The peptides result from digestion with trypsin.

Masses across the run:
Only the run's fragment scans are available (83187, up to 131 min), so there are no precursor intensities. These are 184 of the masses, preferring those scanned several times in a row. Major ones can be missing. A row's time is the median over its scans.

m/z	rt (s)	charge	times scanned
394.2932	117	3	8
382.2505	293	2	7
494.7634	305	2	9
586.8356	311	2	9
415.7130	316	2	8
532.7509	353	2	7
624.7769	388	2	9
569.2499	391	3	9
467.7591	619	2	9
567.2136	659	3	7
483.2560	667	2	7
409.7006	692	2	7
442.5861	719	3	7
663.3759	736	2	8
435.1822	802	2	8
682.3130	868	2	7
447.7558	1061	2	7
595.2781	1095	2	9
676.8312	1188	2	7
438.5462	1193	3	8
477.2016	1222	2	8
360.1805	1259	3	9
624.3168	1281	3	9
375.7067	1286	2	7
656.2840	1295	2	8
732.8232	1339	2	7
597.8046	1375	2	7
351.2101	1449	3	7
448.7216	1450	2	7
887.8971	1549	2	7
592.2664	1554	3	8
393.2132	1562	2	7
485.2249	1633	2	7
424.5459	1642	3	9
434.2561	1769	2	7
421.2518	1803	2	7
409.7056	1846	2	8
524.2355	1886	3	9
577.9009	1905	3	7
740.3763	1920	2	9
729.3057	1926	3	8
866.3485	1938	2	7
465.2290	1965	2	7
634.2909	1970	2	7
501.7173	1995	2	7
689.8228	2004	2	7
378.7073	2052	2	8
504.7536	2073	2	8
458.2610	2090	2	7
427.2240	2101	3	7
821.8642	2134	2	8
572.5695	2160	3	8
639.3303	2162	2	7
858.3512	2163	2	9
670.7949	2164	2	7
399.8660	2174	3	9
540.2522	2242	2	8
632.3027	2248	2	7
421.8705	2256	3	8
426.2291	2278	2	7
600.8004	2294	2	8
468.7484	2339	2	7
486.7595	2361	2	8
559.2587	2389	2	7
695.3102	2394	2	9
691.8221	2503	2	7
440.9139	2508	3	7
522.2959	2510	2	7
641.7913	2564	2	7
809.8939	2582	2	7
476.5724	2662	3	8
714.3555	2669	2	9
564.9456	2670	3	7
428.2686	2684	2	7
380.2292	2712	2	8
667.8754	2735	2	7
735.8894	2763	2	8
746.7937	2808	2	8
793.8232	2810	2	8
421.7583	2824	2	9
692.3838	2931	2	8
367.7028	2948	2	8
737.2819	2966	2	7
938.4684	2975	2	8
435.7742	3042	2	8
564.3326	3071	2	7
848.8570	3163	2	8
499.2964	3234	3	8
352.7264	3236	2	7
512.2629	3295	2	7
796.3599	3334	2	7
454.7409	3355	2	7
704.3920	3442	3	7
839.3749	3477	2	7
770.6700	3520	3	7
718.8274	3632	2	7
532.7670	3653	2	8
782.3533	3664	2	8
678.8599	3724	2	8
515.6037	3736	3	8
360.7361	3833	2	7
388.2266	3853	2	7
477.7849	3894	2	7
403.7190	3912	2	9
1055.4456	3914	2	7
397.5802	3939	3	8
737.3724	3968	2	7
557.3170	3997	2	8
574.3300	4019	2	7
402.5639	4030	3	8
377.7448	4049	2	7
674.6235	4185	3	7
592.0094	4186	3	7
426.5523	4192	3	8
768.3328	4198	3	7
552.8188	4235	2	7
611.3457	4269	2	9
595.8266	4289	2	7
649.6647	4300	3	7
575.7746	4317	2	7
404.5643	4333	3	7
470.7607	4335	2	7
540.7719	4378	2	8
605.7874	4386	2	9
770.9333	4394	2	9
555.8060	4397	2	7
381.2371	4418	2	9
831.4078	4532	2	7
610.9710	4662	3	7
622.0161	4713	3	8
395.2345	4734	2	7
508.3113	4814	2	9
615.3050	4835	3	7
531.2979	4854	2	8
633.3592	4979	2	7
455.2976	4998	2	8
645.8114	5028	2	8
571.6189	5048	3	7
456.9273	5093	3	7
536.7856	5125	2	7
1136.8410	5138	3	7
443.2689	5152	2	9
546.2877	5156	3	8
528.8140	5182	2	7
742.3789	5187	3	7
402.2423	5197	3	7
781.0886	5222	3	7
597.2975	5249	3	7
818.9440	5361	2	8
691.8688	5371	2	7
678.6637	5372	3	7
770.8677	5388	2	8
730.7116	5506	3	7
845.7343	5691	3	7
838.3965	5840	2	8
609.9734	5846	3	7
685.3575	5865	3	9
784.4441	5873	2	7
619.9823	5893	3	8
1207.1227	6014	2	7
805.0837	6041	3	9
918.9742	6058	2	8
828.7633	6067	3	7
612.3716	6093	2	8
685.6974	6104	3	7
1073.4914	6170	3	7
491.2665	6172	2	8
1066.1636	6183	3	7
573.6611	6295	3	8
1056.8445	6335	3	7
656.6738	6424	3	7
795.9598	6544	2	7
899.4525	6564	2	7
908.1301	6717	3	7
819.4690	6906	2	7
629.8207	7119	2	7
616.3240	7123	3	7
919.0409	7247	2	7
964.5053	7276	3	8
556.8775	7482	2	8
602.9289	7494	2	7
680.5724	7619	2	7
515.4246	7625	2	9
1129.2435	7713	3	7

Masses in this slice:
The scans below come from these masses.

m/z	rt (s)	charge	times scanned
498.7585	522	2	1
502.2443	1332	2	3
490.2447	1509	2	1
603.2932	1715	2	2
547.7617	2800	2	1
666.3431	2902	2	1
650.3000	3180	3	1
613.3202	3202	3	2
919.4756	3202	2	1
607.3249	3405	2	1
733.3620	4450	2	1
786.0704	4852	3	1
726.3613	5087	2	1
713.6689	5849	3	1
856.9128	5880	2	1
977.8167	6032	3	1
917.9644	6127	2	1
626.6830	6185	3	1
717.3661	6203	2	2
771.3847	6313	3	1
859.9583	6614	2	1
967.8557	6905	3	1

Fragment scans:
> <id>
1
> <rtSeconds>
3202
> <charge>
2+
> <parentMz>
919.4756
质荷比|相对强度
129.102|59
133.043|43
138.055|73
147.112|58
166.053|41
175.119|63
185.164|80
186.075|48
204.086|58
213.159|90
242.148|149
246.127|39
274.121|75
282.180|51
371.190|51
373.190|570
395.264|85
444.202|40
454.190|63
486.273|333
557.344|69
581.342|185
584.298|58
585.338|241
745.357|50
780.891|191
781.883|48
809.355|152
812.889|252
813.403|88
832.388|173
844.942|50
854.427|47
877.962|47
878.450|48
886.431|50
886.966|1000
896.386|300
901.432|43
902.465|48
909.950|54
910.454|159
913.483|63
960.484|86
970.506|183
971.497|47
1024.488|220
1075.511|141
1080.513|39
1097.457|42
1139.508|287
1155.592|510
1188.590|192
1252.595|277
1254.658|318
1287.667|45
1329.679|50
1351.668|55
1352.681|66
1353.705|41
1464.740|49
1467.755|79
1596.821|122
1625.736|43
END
What it could be:
1. IQEGGVVGQGGAGFPTHVK, 0.90
Explained peaks: y1 (147.112) | y5 (581.342) | y9 (913.483) | y10 (970.506) | y12 (1155.592) | y13 (1254.658) | y14 (1353.705) | y16 (1467.755) | y17 (1596.821) | b2 (242.148) | b3 (371.190) | b6 (584.298) | y1-18 (129.102) | y18-17(2+) (854.427) | p-18(2+) (910.454)
Likely co-fragmented peptide: IVC(cam)LVLDKSGSM(ox)ATGNR/2 at m/z 918.97, with y1 (175.119) | b2 (213.159) | b3 (373.190) | b4 (486.273) | b5 (585.338) | y8 (809.355) | y9 (896.386) | y11 (1139.508) | y12 (1252.595) | y14 (1464.740)

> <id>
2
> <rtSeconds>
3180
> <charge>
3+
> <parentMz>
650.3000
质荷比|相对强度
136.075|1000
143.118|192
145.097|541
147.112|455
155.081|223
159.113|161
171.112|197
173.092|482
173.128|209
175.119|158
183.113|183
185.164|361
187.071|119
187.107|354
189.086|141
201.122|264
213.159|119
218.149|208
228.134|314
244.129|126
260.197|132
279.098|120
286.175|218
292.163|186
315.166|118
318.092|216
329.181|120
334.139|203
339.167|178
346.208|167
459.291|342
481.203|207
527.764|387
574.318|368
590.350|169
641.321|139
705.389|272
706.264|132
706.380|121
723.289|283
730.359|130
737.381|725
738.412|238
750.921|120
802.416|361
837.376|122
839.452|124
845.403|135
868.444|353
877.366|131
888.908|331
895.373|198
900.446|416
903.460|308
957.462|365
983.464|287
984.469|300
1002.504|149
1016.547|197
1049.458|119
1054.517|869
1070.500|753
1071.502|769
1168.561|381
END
What it could be:
1. ATSDDYKNPGYYDIQAK, 0.99
Explained peaks: y1 (147.112) | y2 (218.149) | y3 (346.208) | y4 (459.291) | y5 (574.318) | y6 (737.381) | y7 (900.446) | y8 (957.462) | y9 (1054.517) | y9(2+) (527.764) | y10 (1168.561) | y12(2+) (730.359) | y15(2+) (888.908) | b2 (173.092) | b8 (895.373) | b10 (1049.458) | y2-17 (201.122) | y3-17 (329.181) | b2-18 (155.081) | b8-18 (877.366) | a2 (145.097) | internal TS (189.086) | internal DY (279.098) | internal YK (292.163) | internal SDD (318.092) | internal PGYY (481.203) | Imm-Y (136.075)

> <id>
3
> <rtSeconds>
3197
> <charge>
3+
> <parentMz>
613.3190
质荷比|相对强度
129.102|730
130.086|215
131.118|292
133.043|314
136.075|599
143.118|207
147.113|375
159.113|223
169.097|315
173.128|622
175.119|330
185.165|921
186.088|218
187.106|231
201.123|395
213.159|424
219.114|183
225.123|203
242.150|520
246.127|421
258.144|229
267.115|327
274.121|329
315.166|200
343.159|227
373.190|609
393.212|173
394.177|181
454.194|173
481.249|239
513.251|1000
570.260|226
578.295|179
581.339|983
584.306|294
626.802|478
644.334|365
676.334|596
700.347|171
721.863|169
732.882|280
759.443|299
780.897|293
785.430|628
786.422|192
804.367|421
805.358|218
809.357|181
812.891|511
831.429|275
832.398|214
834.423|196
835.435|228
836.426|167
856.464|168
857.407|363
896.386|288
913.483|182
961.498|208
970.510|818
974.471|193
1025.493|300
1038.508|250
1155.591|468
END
The same neutral mass as scan 1, at another charge and at about the same time. The peaks in common include that scan's b2, b6, y1, y5, y9, y10 and y12.
What it could be:
1. IQEGGVVGQGGAGFPTHVK, 0.90
Explained peaks: y1 (147.113) | y5 (581.339) | y7 (785.430) | y7(2+) (393.212) | y8 (856.464) | y9 (913.483) | y10 (970.510) | y12 (1155.591) | y12(2+) (578.295) | b2 (242.150) | b6 (584.306) | y1-18 (129.102) | y1-17 (130.086) | b2-17 (225.123) | internal GGA (186.088) | internal EGGV (343.159) | internal AGFP (373.190)

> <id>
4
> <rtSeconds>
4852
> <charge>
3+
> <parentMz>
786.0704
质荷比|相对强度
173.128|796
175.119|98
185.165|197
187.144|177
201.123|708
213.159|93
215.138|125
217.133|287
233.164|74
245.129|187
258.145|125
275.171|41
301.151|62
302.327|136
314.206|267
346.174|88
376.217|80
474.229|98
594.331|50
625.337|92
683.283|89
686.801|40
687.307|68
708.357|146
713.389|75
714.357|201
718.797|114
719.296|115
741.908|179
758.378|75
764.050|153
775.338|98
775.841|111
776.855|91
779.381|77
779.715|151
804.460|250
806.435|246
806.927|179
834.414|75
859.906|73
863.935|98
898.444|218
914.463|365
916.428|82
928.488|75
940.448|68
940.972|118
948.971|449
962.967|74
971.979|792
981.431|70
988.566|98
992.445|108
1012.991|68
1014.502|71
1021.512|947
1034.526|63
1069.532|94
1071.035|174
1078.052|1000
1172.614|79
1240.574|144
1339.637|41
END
What it could be:
1. LTPFTGASLQVGDKNSSNDYIK with an M+1 precursor, 0.90
Explained peaks: y8 (940.448) | y11 (1240.574) | y12 (1339.637) | y15(2+) (834.414) | y17(2+) (898.444) | y18(2+) (948.971) | y20(2+) (1071.035) | y20(3+) (714.357) | b2 (215.138) | b12 (1172.614) | a2 (187.144) | p-18(3+) (779.715)

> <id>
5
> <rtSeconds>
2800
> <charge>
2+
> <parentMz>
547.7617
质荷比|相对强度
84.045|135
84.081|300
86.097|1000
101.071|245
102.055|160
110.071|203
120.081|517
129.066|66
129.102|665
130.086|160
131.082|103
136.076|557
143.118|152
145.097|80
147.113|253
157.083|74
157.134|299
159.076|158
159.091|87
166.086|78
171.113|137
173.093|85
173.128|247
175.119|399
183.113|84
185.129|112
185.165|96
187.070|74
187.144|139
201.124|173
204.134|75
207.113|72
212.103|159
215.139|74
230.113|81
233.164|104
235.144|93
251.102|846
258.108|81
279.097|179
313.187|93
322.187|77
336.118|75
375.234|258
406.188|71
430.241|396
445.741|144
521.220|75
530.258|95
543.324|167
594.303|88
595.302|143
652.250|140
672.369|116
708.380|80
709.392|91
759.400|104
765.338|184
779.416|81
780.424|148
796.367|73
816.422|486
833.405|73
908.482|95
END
What it could be:
1. GTAVLMDAC(cam)R with an M+1 precursor, 0.90
Explained peaks: y1 (175.119) | y3 (406.188) | y4 (521.220) | y5 (652.250) | y6 (765.338) | b2 (159.076) | b3 (230.113) | b3-18 (212.103) | a2 (131.082) | Imm-L/I (86.097)

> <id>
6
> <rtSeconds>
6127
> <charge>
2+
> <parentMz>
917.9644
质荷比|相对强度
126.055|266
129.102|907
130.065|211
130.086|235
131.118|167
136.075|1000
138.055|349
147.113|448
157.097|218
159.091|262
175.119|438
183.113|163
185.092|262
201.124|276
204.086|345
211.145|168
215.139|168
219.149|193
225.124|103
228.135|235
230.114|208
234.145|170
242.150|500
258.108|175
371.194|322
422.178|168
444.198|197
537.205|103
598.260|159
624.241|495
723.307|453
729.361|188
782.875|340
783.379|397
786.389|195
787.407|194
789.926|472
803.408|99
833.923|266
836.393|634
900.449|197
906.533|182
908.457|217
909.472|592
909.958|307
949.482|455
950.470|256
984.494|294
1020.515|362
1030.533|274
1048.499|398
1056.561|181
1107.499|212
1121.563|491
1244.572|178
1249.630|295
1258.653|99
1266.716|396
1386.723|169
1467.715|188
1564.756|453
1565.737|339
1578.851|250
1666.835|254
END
What it could be:
1. GVLPSMQTAILVSDC(cam)SR with an M+1 precursor, 0.99
Explained peaks: y1 (175.119) | y3 (422.178) | y4 (537.205) | y5 (624.241) | y6 (723.307) | y7 (836.393) | y8 (949.482) | y9 (1020.515) | y10 (1121.563) | y11 (1249.630) | y13 (1467.715) | y14 (1564.756) | y14(2+) (782.875) | b2 (157.097) | a2 (129.102) | p-18(2+) (908.457) | y14(2+) 13C (783.379)

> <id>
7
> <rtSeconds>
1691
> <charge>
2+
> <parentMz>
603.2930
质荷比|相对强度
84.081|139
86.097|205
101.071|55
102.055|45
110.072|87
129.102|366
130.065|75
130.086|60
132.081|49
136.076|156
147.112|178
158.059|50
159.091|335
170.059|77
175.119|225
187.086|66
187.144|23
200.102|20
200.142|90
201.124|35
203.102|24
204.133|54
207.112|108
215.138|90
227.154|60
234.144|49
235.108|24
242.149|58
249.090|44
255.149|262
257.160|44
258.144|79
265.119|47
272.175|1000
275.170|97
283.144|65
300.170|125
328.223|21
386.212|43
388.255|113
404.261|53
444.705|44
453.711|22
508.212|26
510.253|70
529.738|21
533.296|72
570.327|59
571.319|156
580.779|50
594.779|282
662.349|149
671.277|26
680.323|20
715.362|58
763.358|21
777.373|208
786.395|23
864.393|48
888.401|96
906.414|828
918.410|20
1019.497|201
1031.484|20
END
What it could be:
1. WIEDEETKR, 0.99
Explained peaks: y1 (175.119) | y3 (404.261) | y5 (662.349) | y6 (777.373) | y7 (906.414) | y7(2+) (453.711) | y8 (1019.497) | y8(2+) (510.253) | b2 (300.170) | y7-18 (888.401) | y7-18(2+) (444.705) | a2 (272.175) | p-17(2+) (594.779) | Imm-K-17 (84.081) | Imm-L/I (86.097) | Imm-E (102.055) | Imm-W (159.091)

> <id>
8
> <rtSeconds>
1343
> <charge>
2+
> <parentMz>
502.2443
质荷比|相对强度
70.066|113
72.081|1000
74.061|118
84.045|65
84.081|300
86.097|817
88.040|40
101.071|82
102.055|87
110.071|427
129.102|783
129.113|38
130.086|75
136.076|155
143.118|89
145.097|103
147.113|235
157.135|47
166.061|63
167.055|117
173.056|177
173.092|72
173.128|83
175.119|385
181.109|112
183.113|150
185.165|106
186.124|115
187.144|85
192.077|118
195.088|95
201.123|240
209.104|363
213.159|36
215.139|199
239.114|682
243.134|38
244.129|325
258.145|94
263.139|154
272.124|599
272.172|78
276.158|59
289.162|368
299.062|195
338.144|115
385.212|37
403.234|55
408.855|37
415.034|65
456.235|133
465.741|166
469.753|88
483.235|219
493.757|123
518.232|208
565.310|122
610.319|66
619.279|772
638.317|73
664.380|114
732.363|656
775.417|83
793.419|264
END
What it could be:
1. DGVITNDNR, 0.99
Explained peaks: y1 (175.119) | y2 (289.162) | y4 (518.232) | y5 (619.279) | y6 (732.363) | b2 (173.056) | b3 (272.124) | b4 (385.212) | a1 (88.040) | a3 (244.129) | internal VI-28 (185.165) | internal IT-28 (187.144) | internal VI (213.159) | internal IT (215.139) | Imm-V (72.081) | Imm-T (74.061) | Imm-L/I (86.097) | Imm-R (129.113)

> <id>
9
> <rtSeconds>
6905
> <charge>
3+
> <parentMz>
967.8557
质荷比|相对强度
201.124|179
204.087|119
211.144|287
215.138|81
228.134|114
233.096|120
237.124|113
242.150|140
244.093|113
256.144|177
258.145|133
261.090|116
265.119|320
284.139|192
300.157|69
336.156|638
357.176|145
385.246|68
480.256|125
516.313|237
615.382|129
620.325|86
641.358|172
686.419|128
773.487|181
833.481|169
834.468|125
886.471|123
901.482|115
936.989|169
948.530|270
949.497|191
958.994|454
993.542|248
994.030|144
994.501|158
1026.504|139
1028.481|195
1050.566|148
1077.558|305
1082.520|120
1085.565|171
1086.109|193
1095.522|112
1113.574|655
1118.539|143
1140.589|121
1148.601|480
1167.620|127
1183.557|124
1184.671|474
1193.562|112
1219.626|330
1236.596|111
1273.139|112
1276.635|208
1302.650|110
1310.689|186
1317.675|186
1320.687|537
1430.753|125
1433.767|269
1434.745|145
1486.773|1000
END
What it could be:
1. IALSLKFPEANPWLTAAEDFAVGNVVK with an M+1 precursor, 0.99
Explained peaks: y5 (516.313) | y6 (615.382) | y7 (686.419) | y8 (833.481) | y9 (948.530) | y10 (1077.558) | y11 (1148.601) | y12 (1219.626) | y13 (1320.687) | y14 (1433.767) | b4 (385.246) | b7 (773.487) | b11 (1184.671) | b12(2+) (641.358) | y13-18 (1302.650) | b11-17 (1167.620) | internal AVG (228.134)

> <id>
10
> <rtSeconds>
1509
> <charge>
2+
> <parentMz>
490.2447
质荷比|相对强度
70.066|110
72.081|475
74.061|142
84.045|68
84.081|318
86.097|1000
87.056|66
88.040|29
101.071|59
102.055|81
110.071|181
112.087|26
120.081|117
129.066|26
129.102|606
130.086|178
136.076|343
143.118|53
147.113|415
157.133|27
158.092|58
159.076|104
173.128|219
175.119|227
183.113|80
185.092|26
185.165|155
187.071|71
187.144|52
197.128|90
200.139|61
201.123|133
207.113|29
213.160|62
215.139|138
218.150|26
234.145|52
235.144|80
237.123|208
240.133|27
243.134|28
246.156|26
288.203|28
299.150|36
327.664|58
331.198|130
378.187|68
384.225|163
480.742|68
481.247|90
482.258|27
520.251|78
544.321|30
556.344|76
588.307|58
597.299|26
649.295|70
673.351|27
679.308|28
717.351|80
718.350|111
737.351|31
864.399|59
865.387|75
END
What it could be:
1. (pyro)-QLTGHEPSK, 0.99
Explained peaks: y1 (147.113) | y2 (234.145) | y3 (331.198) | y5 (597.299) | y5(2+) (299.150) | y6(2+) (327.664) | y7(2+) (378.187) | b5 (520.251) | b6 (649.295) | y1-18 (129.102) | y1-17 (130.086) | y7-18 (737.351) | b2-18 (207.113) | a1 (84.045) | a2 (197.128) | Imm-P (70.066) | Imm-T (74.061) | Imm-K-17 (84.081) | Imm-L/I (86.097) | Imm-Q (101.071) | Imm-E (102.055) | Imm-H (110.071)

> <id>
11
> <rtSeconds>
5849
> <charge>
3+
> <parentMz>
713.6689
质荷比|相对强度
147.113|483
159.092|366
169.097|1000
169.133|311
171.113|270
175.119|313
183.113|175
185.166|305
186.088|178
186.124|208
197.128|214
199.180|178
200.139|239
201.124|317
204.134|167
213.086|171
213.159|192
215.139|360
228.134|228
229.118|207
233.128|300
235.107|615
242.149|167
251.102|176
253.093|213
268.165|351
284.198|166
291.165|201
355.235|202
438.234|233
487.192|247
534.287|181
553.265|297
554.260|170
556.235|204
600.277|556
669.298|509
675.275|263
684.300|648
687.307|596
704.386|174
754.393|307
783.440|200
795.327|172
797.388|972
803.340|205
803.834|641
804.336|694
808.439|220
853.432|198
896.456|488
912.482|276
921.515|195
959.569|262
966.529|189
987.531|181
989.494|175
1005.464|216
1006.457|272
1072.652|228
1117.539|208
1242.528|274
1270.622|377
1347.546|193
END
What it could be:
1. HDSFISPTGDGQVIMDFSGK with an M+1 precursor, 0.99
Explained peaks: y1 (147.113) | y2 (204.134) | y3 (291.165) | y4 (438.234) | y5 (553.265) | y6 (684.300) | y7 (797.388) | y8 (896.456) | b2 (253.093) | b4 (487.192) | b5 (600.277) | b6 (687.307) | b12 (1242.528) | y2-18 (186.124) | b6-18 (669.298) | internal PTGDGQ (556.235)

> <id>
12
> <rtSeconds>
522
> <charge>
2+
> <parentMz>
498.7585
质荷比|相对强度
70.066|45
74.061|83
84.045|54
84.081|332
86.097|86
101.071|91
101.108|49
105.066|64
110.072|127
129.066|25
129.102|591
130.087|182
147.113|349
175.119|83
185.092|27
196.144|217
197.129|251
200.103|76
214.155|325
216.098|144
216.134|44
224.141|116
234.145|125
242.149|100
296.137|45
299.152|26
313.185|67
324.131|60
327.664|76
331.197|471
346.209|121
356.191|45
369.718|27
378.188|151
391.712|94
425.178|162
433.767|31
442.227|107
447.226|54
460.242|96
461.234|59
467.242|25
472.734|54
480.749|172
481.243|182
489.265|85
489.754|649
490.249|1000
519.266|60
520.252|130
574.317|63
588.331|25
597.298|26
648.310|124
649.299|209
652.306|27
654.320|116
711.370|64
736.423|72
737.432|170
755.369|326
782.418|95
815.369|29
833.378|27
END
Against scan 10, this peptide measures about 17.03 Da heavier. The peaks in common include scan 10's y1, y2, y3, y5, y5(2+), y6(2+) and y7(2+).
What it could be:
1. QLTGHEPSK, 0.99
Explained peaks: y1 (147.113) | y2 (234.145) | y3 (331.197) | y4 (460.242) | y5 (597.298) | y5(2+) (299.152) | y6 (654.320) | y6(2+) (327.664) | y7 (755.369) | y7(2+) (378.188) | b2 (242.149) | y1-18 (129.102) | y1-17 (130.087) | y2-18 (216.134) | y3-18 (313.185) | y4-18 (442.227) | b2-18 (224.141) | b5-18 (519.266) | b5-17 (520.252) | b6-18 (648.310) | b6-17 (649.299) | b8-17 (833.378) | a1 (101.071) | a2 (214.155) | p-18(2+) (489.754) | p-17(2+) (490.249) | internal PS (185.092) | internal TGH (296.137) | internal GHE (324.131) | internal TGHE (425.178) | Imm-P (70.066) | Imm-T (74.061) | Imm-E-18 (84.045) | Imm-K-17 (84.081) | Imm-L/I (86.097) | Imm-K (101.108) | Imm-H (110.072)
Likely co-fragmented peptide: SQAHLDAGAK/2 at m/z 499.26, with b2 (216.098) | y4 (346.209) | y5 (461.234) | y6 (574.317) | b6 (652.306) | y8 (782.418)

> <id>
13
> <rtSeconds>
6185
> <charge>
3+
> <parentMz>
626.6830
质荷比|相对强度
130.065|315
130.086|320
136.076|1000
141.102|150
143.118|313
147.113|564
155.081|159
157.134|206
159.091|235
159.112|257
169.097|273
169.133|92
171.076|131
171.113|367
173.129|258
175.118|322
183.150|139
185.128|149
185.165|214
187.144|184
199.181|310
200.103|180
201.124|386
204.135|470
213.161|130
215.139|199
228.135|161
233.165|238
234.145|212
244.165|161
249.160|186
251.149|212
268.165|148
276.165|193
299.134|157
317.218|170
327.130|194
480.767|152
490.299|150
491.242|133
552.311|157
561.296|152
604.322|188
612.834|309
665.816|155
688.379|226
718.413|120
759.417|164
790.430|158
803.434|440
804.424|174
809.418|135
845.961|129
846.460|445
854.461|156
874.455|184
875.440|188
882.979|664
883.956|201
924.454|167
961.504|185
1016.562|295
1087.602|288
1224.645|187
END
What it could be:
1. LGQEIIHAGISAEELLGK, 0.99
Explained peaks: y1 (147.113) | y2 (204.135) | y3 (317.218) | y3(2+) (159.112) | y6 (688.379) | y7 (759.417) | y8 (846.460) | y10 (1016.562) | y11 (1087.602) | y12 (1224.645) | y12(2+) (612.834) | y15(2+) (790.430) | y16(2+) (854.461) | y17(2+) (882.979) | b2 (171.113) | y1-17 (130.086) | y12-17(2+) (604.322) | y16-17(2+) (845.961) | y17-17(2+) (874.455) | a2 (143.118)

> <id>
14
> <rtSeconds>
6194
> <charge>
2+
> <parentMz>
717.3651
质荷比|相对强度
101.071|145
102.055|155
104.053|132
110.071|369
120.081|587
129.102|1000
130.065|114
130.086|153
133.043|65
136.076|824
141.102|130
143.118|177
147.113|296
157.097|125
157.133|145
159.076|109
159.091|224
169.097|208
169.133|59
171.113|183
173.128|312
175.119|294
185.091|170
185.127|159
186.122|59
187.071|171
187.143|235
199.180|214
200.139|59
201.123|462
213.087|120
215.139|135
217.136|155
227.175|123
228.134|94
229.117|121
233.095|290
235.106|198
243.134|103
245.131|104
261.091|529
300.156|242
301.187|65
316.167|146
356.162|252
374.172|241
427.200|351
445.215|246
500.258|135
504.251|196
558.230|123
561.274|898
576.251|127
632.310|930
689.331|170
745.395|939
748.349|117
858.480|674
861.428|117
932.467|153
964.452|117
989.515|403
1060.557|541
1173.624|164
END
What it could be:
1. EMIAMLLAGGQGSR, 0.99
Explained peaks: y1 (175.119) | y5 (504.251) | y6 (561.274) | y7 (632.310) | y8 (745.395) | y9 (858.480) | y10 (989.515) | y11 (1060.557) | y12 (1173.624) | b2 (261.091) | b3 (374.172) | b4 (445.215) | b5 (576.251) | b6 (689.331) | b3-18 (356.162) | b4-18 (427.200) | a1 (102.055) | a2 (233.095) | internal IA-28 (157.133) | internal IA (185.127) | internal LL-28 (199.180) | internal MI-28 (217.136) | internal LL (227.175) | internal MI (245.131) | internal MIA (316.167) | Imm-Q (101.071) | Imm-M (104.053)

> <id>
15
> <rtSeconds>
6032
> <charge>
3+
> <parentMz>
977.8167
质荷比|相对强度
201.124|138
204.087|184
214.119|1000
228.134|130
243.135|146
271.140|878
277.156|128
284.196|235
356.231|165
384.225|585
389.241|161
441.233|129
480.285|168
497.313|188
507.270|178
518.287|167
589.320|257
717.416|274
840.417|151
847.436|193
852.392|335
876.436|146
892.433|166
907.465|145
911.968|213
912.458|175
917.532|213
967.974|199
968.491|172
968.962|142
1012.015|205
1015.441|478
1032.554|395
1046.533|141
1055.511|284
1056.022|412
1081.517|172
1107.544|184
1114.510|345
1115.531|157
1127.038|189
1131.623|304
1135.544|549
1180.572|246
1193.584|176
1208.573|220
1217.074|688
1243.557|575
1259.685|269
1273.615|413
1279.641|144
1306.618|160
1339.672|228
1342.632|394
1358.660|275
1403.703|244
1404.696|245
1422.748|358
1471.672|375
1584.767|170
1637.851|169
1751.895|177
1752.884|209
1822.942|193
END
What it could be:
1. NVGLLYC(cam)SAEANSQYQVDTVKAELEK with an M+2 precursor, 0.99
Explained peaks: y3 (389.241) | y4 (518.287) | y5 (589.320) | y6 (717.416) | y8 (917.532) | y9 (1032.554) | y10 (1131.623) | y11 (1259.685) | y12 (1422.748) | y14 (1637.851) | y15 (1751.895) | y15(2+) (876.436) | y16 (1822.942) | y16(2+) (911.968) | y18(2+) (1012.015) | y19(2+) (1055.511) | y20(2+) (1135.544) | y21(2+) (1217.074) | y22(2+) (1273.615) | y24(2+) (1358.660) | b2 (214.119) | b3 (271.140) | b4 (384.225) | b5 (497.313) | y17-17(2+) (967.974) | y19-18(2+) (1046.533) | y20-17(2+) (1127.038) | y21-17(2+) (1208.573) | b5-17 (480.285) | a4 (356.231) | internal TV (201.124) | internal QV (228.134) | internal EL (243.135) | internal LY (277.156) | internal GLL (284.196) | y19(2+) 13C (1056.022) | y15 13C (1752.884)

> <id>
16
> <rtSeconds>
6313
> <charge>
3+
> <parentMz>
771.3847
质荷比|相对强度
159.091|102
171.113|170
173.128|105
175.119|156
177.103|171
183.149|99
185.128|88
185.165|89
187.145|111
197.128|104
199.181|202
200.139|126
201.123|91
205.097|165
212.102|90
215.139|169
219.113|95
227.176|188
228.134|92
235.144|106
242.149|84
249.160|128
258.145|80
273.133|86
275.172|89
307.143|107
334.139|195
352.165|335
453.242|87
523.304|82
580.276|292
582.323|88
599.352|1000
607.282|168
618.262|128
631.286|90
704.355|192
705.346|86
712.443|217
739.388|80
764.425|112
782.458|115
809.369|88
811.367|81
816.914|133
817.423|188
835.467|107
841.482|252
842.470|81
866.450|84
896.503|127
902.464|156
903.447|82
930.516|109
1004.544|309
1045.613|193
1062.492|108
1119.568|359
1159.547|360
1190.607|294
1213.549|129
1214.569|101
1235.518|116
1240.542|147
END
What it could be:
1. AVSFPNTAYSLPC(cam)YYAVTGTK with an M+2 precursor, 0.80
Explained peaks: y8 (902.464) | y9 (1062.492) | y10 (1159.547) | y10(2+) (580.276) | b2 (171.113) | b3 (258.145)

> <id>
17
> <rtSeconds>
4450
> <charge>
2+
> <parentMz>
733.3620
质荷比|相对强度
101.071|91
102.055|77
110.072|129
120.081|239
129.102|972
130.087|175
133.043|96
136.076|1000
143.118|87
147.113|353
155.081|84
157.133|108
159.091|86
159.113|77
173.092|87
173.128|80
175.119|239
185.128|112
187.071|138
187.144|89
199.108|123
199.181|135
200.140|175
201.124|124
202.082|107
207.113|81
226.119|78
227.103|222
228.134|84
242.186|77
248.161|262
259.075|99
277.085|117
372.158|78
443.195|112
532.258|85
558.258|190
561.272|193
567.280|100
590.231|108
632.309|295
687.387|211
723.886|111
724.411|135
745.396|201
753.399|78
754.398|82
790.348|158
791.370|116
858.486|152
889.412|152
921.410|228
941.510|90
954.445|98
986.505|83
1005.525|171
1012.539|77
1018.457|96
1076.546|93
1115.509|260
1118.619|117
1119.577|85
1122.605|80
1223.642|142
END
Compared with scan 14, the neutral mass is about 31.99 Da heavier. Shared peaks include scan 14's y1, y6, y7, y8 and y9.
What it could be:
1. EM(ox)IAM(ox)LLAGGQGSR, 0.99
Explained peaks: y1 (175.119) | y6 (561.272) | y7 (632.309) | y8 (745.396) | y9 (858.486) | y10 (1005.525) | y11 (1076.546) | b2 (277.085) | y10-64 (941.510) | b2-18 (259.075) | b3-18 (372.158) | b4-18 (443.195) | b5-18 (590.231) | a1 (102.055) | Imm-Q (101.071)
Likely co-fragmented peptide: EGYPEVGMYYEK/2 at m/z 732.82, with y1 (147.113) | b2 (187.071) | y6 (790.348) | y7 (889.412) | y8 (1018.457) | y9 (1115.509)

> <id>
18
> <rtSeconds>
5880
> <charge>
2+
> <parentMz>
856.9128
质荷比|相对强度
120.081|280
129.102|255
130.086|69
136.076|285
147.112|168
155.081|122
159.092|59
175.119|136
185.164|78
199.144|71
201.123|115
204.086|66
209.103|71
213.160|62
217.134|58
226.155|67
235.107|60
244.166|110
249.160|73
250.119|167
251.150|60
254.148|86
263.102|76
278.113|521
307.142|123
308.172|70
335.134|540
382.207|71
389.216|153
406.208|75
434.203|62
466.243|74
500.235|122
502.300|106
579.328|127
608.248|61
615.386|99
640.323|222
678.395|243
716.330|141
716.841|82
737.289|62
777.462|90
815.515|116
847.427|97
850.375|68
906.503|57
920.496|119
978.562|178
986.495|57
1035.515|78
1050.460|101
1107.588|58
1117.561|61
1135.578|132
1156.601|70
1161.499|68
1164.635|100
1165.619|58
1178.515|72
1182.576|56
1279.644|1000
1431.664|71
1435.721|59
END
What it could be:
1. FDGDNGEYSLLLGNAK, 0.99
Explained peaks: y1 (147.112) | y4 (389.216) | y5 (502.300) | y6 (615.386) | y9 (978.562) | y10 (1107.588) | y11 (1164.635) | b2 (263.102) | y1-18 (129.102) | y1-17 (130.086) | y2-17 (201.123) | a2 (235.107) | Imm-F (120.081) | Imm-Y (136.076)

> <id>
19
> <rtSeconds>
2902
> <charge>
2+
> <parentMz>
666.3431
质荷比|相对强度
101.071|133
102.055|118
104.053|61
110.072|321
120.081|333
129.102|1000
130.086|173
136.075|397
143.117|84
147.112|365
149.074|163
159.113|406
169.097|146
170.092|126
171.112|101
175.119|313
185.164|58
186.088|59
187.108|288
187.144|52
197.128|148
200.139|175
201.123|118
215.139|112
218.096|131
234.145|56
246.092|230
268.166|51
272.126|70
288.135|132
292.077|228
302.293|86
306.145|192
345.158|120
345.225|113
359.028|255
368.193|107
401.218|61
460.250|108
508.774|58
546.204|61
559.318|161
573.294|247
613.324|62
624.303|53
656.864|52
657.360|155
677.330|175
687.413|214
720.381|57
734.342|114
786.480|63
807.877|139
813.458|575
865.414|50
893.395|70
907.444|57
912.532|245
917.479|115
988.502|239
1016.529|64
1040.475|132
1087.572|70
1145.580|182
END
What it could be:
1. SVEDDVKVDVAR, 0.99
Explained peaks: y1 (175.119) | y3 (345.225) | y4 (460.250) | y5 (559.318) | y6 (687.413) | y7 (786.480) | y9 (1016.529) | y9(2+) (508.774) | y10 (1145.580) | y10(2+) (573.294) | b2 (187.108) | b5 (546.204) | b2-18 (169.097) | a2 (159.113) | Imm-E (102.055)

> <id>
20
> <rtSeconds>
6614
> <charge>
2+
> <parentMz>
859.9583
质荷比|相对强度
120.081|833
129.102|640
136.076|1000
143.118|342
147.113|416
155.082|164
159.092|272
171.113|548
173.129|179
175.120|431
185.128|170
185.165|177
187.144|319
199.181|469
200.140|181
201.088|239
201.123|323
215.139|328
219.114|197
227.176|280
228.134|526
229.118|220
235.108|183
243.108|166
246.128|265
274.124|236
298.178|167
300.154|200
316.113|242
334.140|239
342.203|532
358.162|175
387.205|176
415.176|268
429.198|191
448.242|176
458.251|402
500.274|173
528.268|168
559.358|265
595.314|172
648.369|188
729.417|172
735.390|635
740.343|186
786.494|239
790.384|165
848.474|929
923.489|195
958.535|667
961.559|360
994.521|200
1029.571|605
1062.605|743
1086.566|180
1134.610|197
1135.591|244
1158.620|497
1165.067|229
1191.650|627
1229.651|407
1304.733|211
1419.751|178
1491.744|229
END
What it could be:
1. VAEDLETIISTVDSVK, 0.99
Explained peaks: y1 (147.113) | y4 (448.242) | y7 (735.390) | y8 (848.474) | y9 (961.559) | y10 (1062.605) | y11 (1191.650) | y12 (1304.733) | y13 (1419.751) | b2 (171.113) | b3 (300.154) | b5 (528.268) | y1-18 (129.102) | b7-18 (740.343) | a2 (143.118) | a5 (500.274) | internal AED (316.113) | internal EDL (358.162) | internal AEDL (429.198)

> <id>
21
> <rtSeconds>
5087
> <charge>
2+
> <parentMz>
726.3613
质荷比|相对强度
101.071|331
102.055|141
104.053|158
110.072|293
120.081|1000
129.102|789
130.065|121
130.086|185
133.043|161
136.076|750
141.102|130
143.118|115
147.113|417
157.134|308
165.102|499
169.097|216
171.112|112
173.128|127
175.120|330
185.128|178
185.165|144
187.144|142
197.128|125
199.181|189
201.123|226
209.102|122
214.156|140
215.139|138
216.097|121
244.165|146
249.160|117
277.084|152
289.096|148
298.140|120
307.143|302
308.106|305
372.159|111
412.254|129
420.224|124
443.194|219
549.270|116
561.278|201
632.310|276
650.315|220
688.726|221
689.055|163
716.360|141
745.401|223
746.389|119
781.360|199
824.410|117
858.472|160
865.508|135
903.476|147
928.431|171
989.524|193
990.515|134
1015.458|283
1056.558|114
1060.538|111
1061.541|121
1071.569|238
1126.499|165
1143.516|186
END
What it could be:
1. EM(ox)IAMLLAGGQGSR with an M+2 precursor, 0.90
Explained peaks: y1 (175.120) | y6 (561.278) | y7 (632.310) | y8 (745.401) | y9 (858.472) | y10 (989.524) | y11 (1060.538) | b2 (277.084) | b3-18 (372.159) | b4-18 (443.194) | a1 (102.055) | p-18(2+) (716.360) | Imm-Q (101.071) | Imm-M (104.053) | y11 13C (1061.541)

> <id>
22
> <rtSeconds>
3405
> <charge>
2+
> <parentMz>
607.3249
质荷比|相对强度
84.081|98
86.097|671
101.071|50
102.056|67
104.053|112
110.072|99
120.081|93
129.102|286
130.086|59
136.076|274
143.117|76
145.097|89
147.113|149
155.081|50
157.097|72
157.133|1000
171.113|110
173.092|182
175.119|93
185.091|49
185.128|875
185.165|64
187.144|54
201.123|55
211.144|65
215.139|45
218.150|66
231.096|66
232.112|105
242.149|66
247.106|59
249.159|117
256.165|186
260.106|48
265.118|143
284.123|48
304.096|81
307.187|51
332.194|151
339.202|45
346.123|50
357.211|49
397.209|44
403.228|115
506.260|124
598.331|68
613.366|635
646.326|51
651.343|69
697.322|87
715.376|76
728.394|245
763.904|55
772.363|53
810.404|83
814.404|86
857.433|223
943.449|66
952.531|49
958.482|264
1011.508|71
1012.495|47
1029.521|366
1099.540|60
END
What it could be:
1. ALATEDPLANAK, 0.99
Explained peaks: y1 (147.113) | y2 (218.150) | y3 (332.194) | y4 (403.228) | y6 (613.366) | y6(2+) (307.187) | y7 (728.394) | y8 (857.433) | y9 (958.482) | y10 (1029.521) | b2 (185.128) | b3 (256.165) | b4 (357.211) | y1-18 (129.102) | y1-17 (130.086) | y2-17 (201.123) | y10-18 (1011.508) | y10-17 (1012.495) | y10-18(2+) (506.260) | b4-18 (339.202) | a2 (157.133) | internal AT-28 (145.097) | internal AT-18 (155.081) | internal AT (173.092) | internal PL (211.144) | internal TE (231.096) | internal TED (346.123) | internal DPLA (397.209) | Imm-K-17 (84.081) | Imm-L/I (86.097) | Imm-E (102.056)

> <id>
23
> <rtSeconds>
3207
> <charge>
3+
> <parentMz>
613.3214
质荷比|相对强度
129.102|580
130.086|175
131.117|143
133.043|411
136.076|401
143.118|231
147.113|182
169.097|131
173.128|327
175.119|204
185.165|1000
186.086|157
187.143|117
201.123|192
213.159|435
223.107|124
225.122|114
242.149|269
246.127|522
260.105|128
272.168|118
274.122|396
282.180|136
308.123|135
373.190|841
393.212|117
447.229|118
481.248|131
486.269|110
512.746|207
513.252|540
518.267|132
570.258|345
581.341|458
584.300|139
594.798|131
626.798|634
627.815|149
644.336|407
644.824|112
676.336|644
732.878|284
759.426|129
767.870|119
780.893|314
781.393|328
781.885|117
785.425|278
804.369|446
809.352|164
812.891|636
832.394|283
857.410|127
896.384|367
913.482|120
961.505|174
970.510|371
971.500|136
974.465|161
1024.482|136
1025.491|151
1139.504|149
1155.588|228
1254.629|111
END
Same neutral mass as scan 1, at another charge and at about the same time. Shared peaks include scan 1's b2, b6, y1, y5, y9, y10 and y12.
What it could be:
1. IQEGGVVGQGGAGFPTHVK, 0.90
Explained peaks: y1 (147.113) | y5 (581.341) | y7 (785.425) | y7(2+) (393.212) | y9 (913.482) | y10 (970.510) | y12 (1155.588) | b2 (242.149) | b6 (584.300) | y1-18 (129.102) | y1-17 (130.086) | b2-17 (225.122)
Likely co-fragmented peptide: IVC(cam)LVLDKSGSM(ox)ATGNR/3 at m/z 612.98, with y1 (175.119) | b2 (213.159) | b3 (373.190) | y4 (447.229) | y5 (518.267) | y8 (809.352) | y9 (896.384) | y10 (1024.482) | y11 (1139.504)

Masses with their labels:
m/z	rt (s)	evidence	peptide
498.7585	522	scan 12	QLTGHEPSK
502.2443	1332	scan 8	DGVITNDNR
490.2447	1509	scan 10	(pyro)-QLTGHEPSK
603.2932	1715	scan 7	WIEDEETKR
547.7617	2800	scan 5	GTAVLMDAC(cam)R with an M+1 precursor
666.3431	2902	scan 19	SVEDDVKVDVAR
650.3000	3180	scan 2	ATSDDYKNPGYYDIQAK
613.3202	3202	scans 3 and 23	IQEGGVVGQGGAGFPTHVK
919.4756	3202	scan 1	IQEGGVVGQGGAGFPTHVK
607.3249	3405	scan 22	ALATEDPLANAK
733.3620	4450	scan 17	EM(ox)IAM(ox)LLAGGQGSR
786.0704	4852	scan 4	LTPFTGASLQVGDKNSSNDYIK with an M+1 precursor
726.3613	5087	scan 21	EM(ox)IAMLLAGGQGSR with an M+2 precursor
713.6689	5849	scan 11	HDSFISPTGDGQVIMDFSGK with an M+1 precursor
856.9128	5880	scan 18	FDGDNGEYSLLLGNAK
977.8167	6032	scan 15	NVGLLYC(cam)SAEANSQYQVDTVKAELEK with an M+2 precursor
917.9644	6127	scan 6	GVLPSMQTAILVSDC(cam)SR with an M+1 precursor
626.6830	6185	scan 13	LGQEIIHAGISAEELLGK
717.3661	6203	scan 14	EMIAMLLAGGQGSR
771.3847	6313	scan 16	AVSFPNTAYSLPC(cam)YYAVTGTK with an M+2 precursor (uncertain)
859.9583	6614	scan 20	VAEDLETIISTVDSVK
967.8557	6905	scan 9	IALSLKFPEANPWLTAAEDFAVGNVVK with an M+1 precursor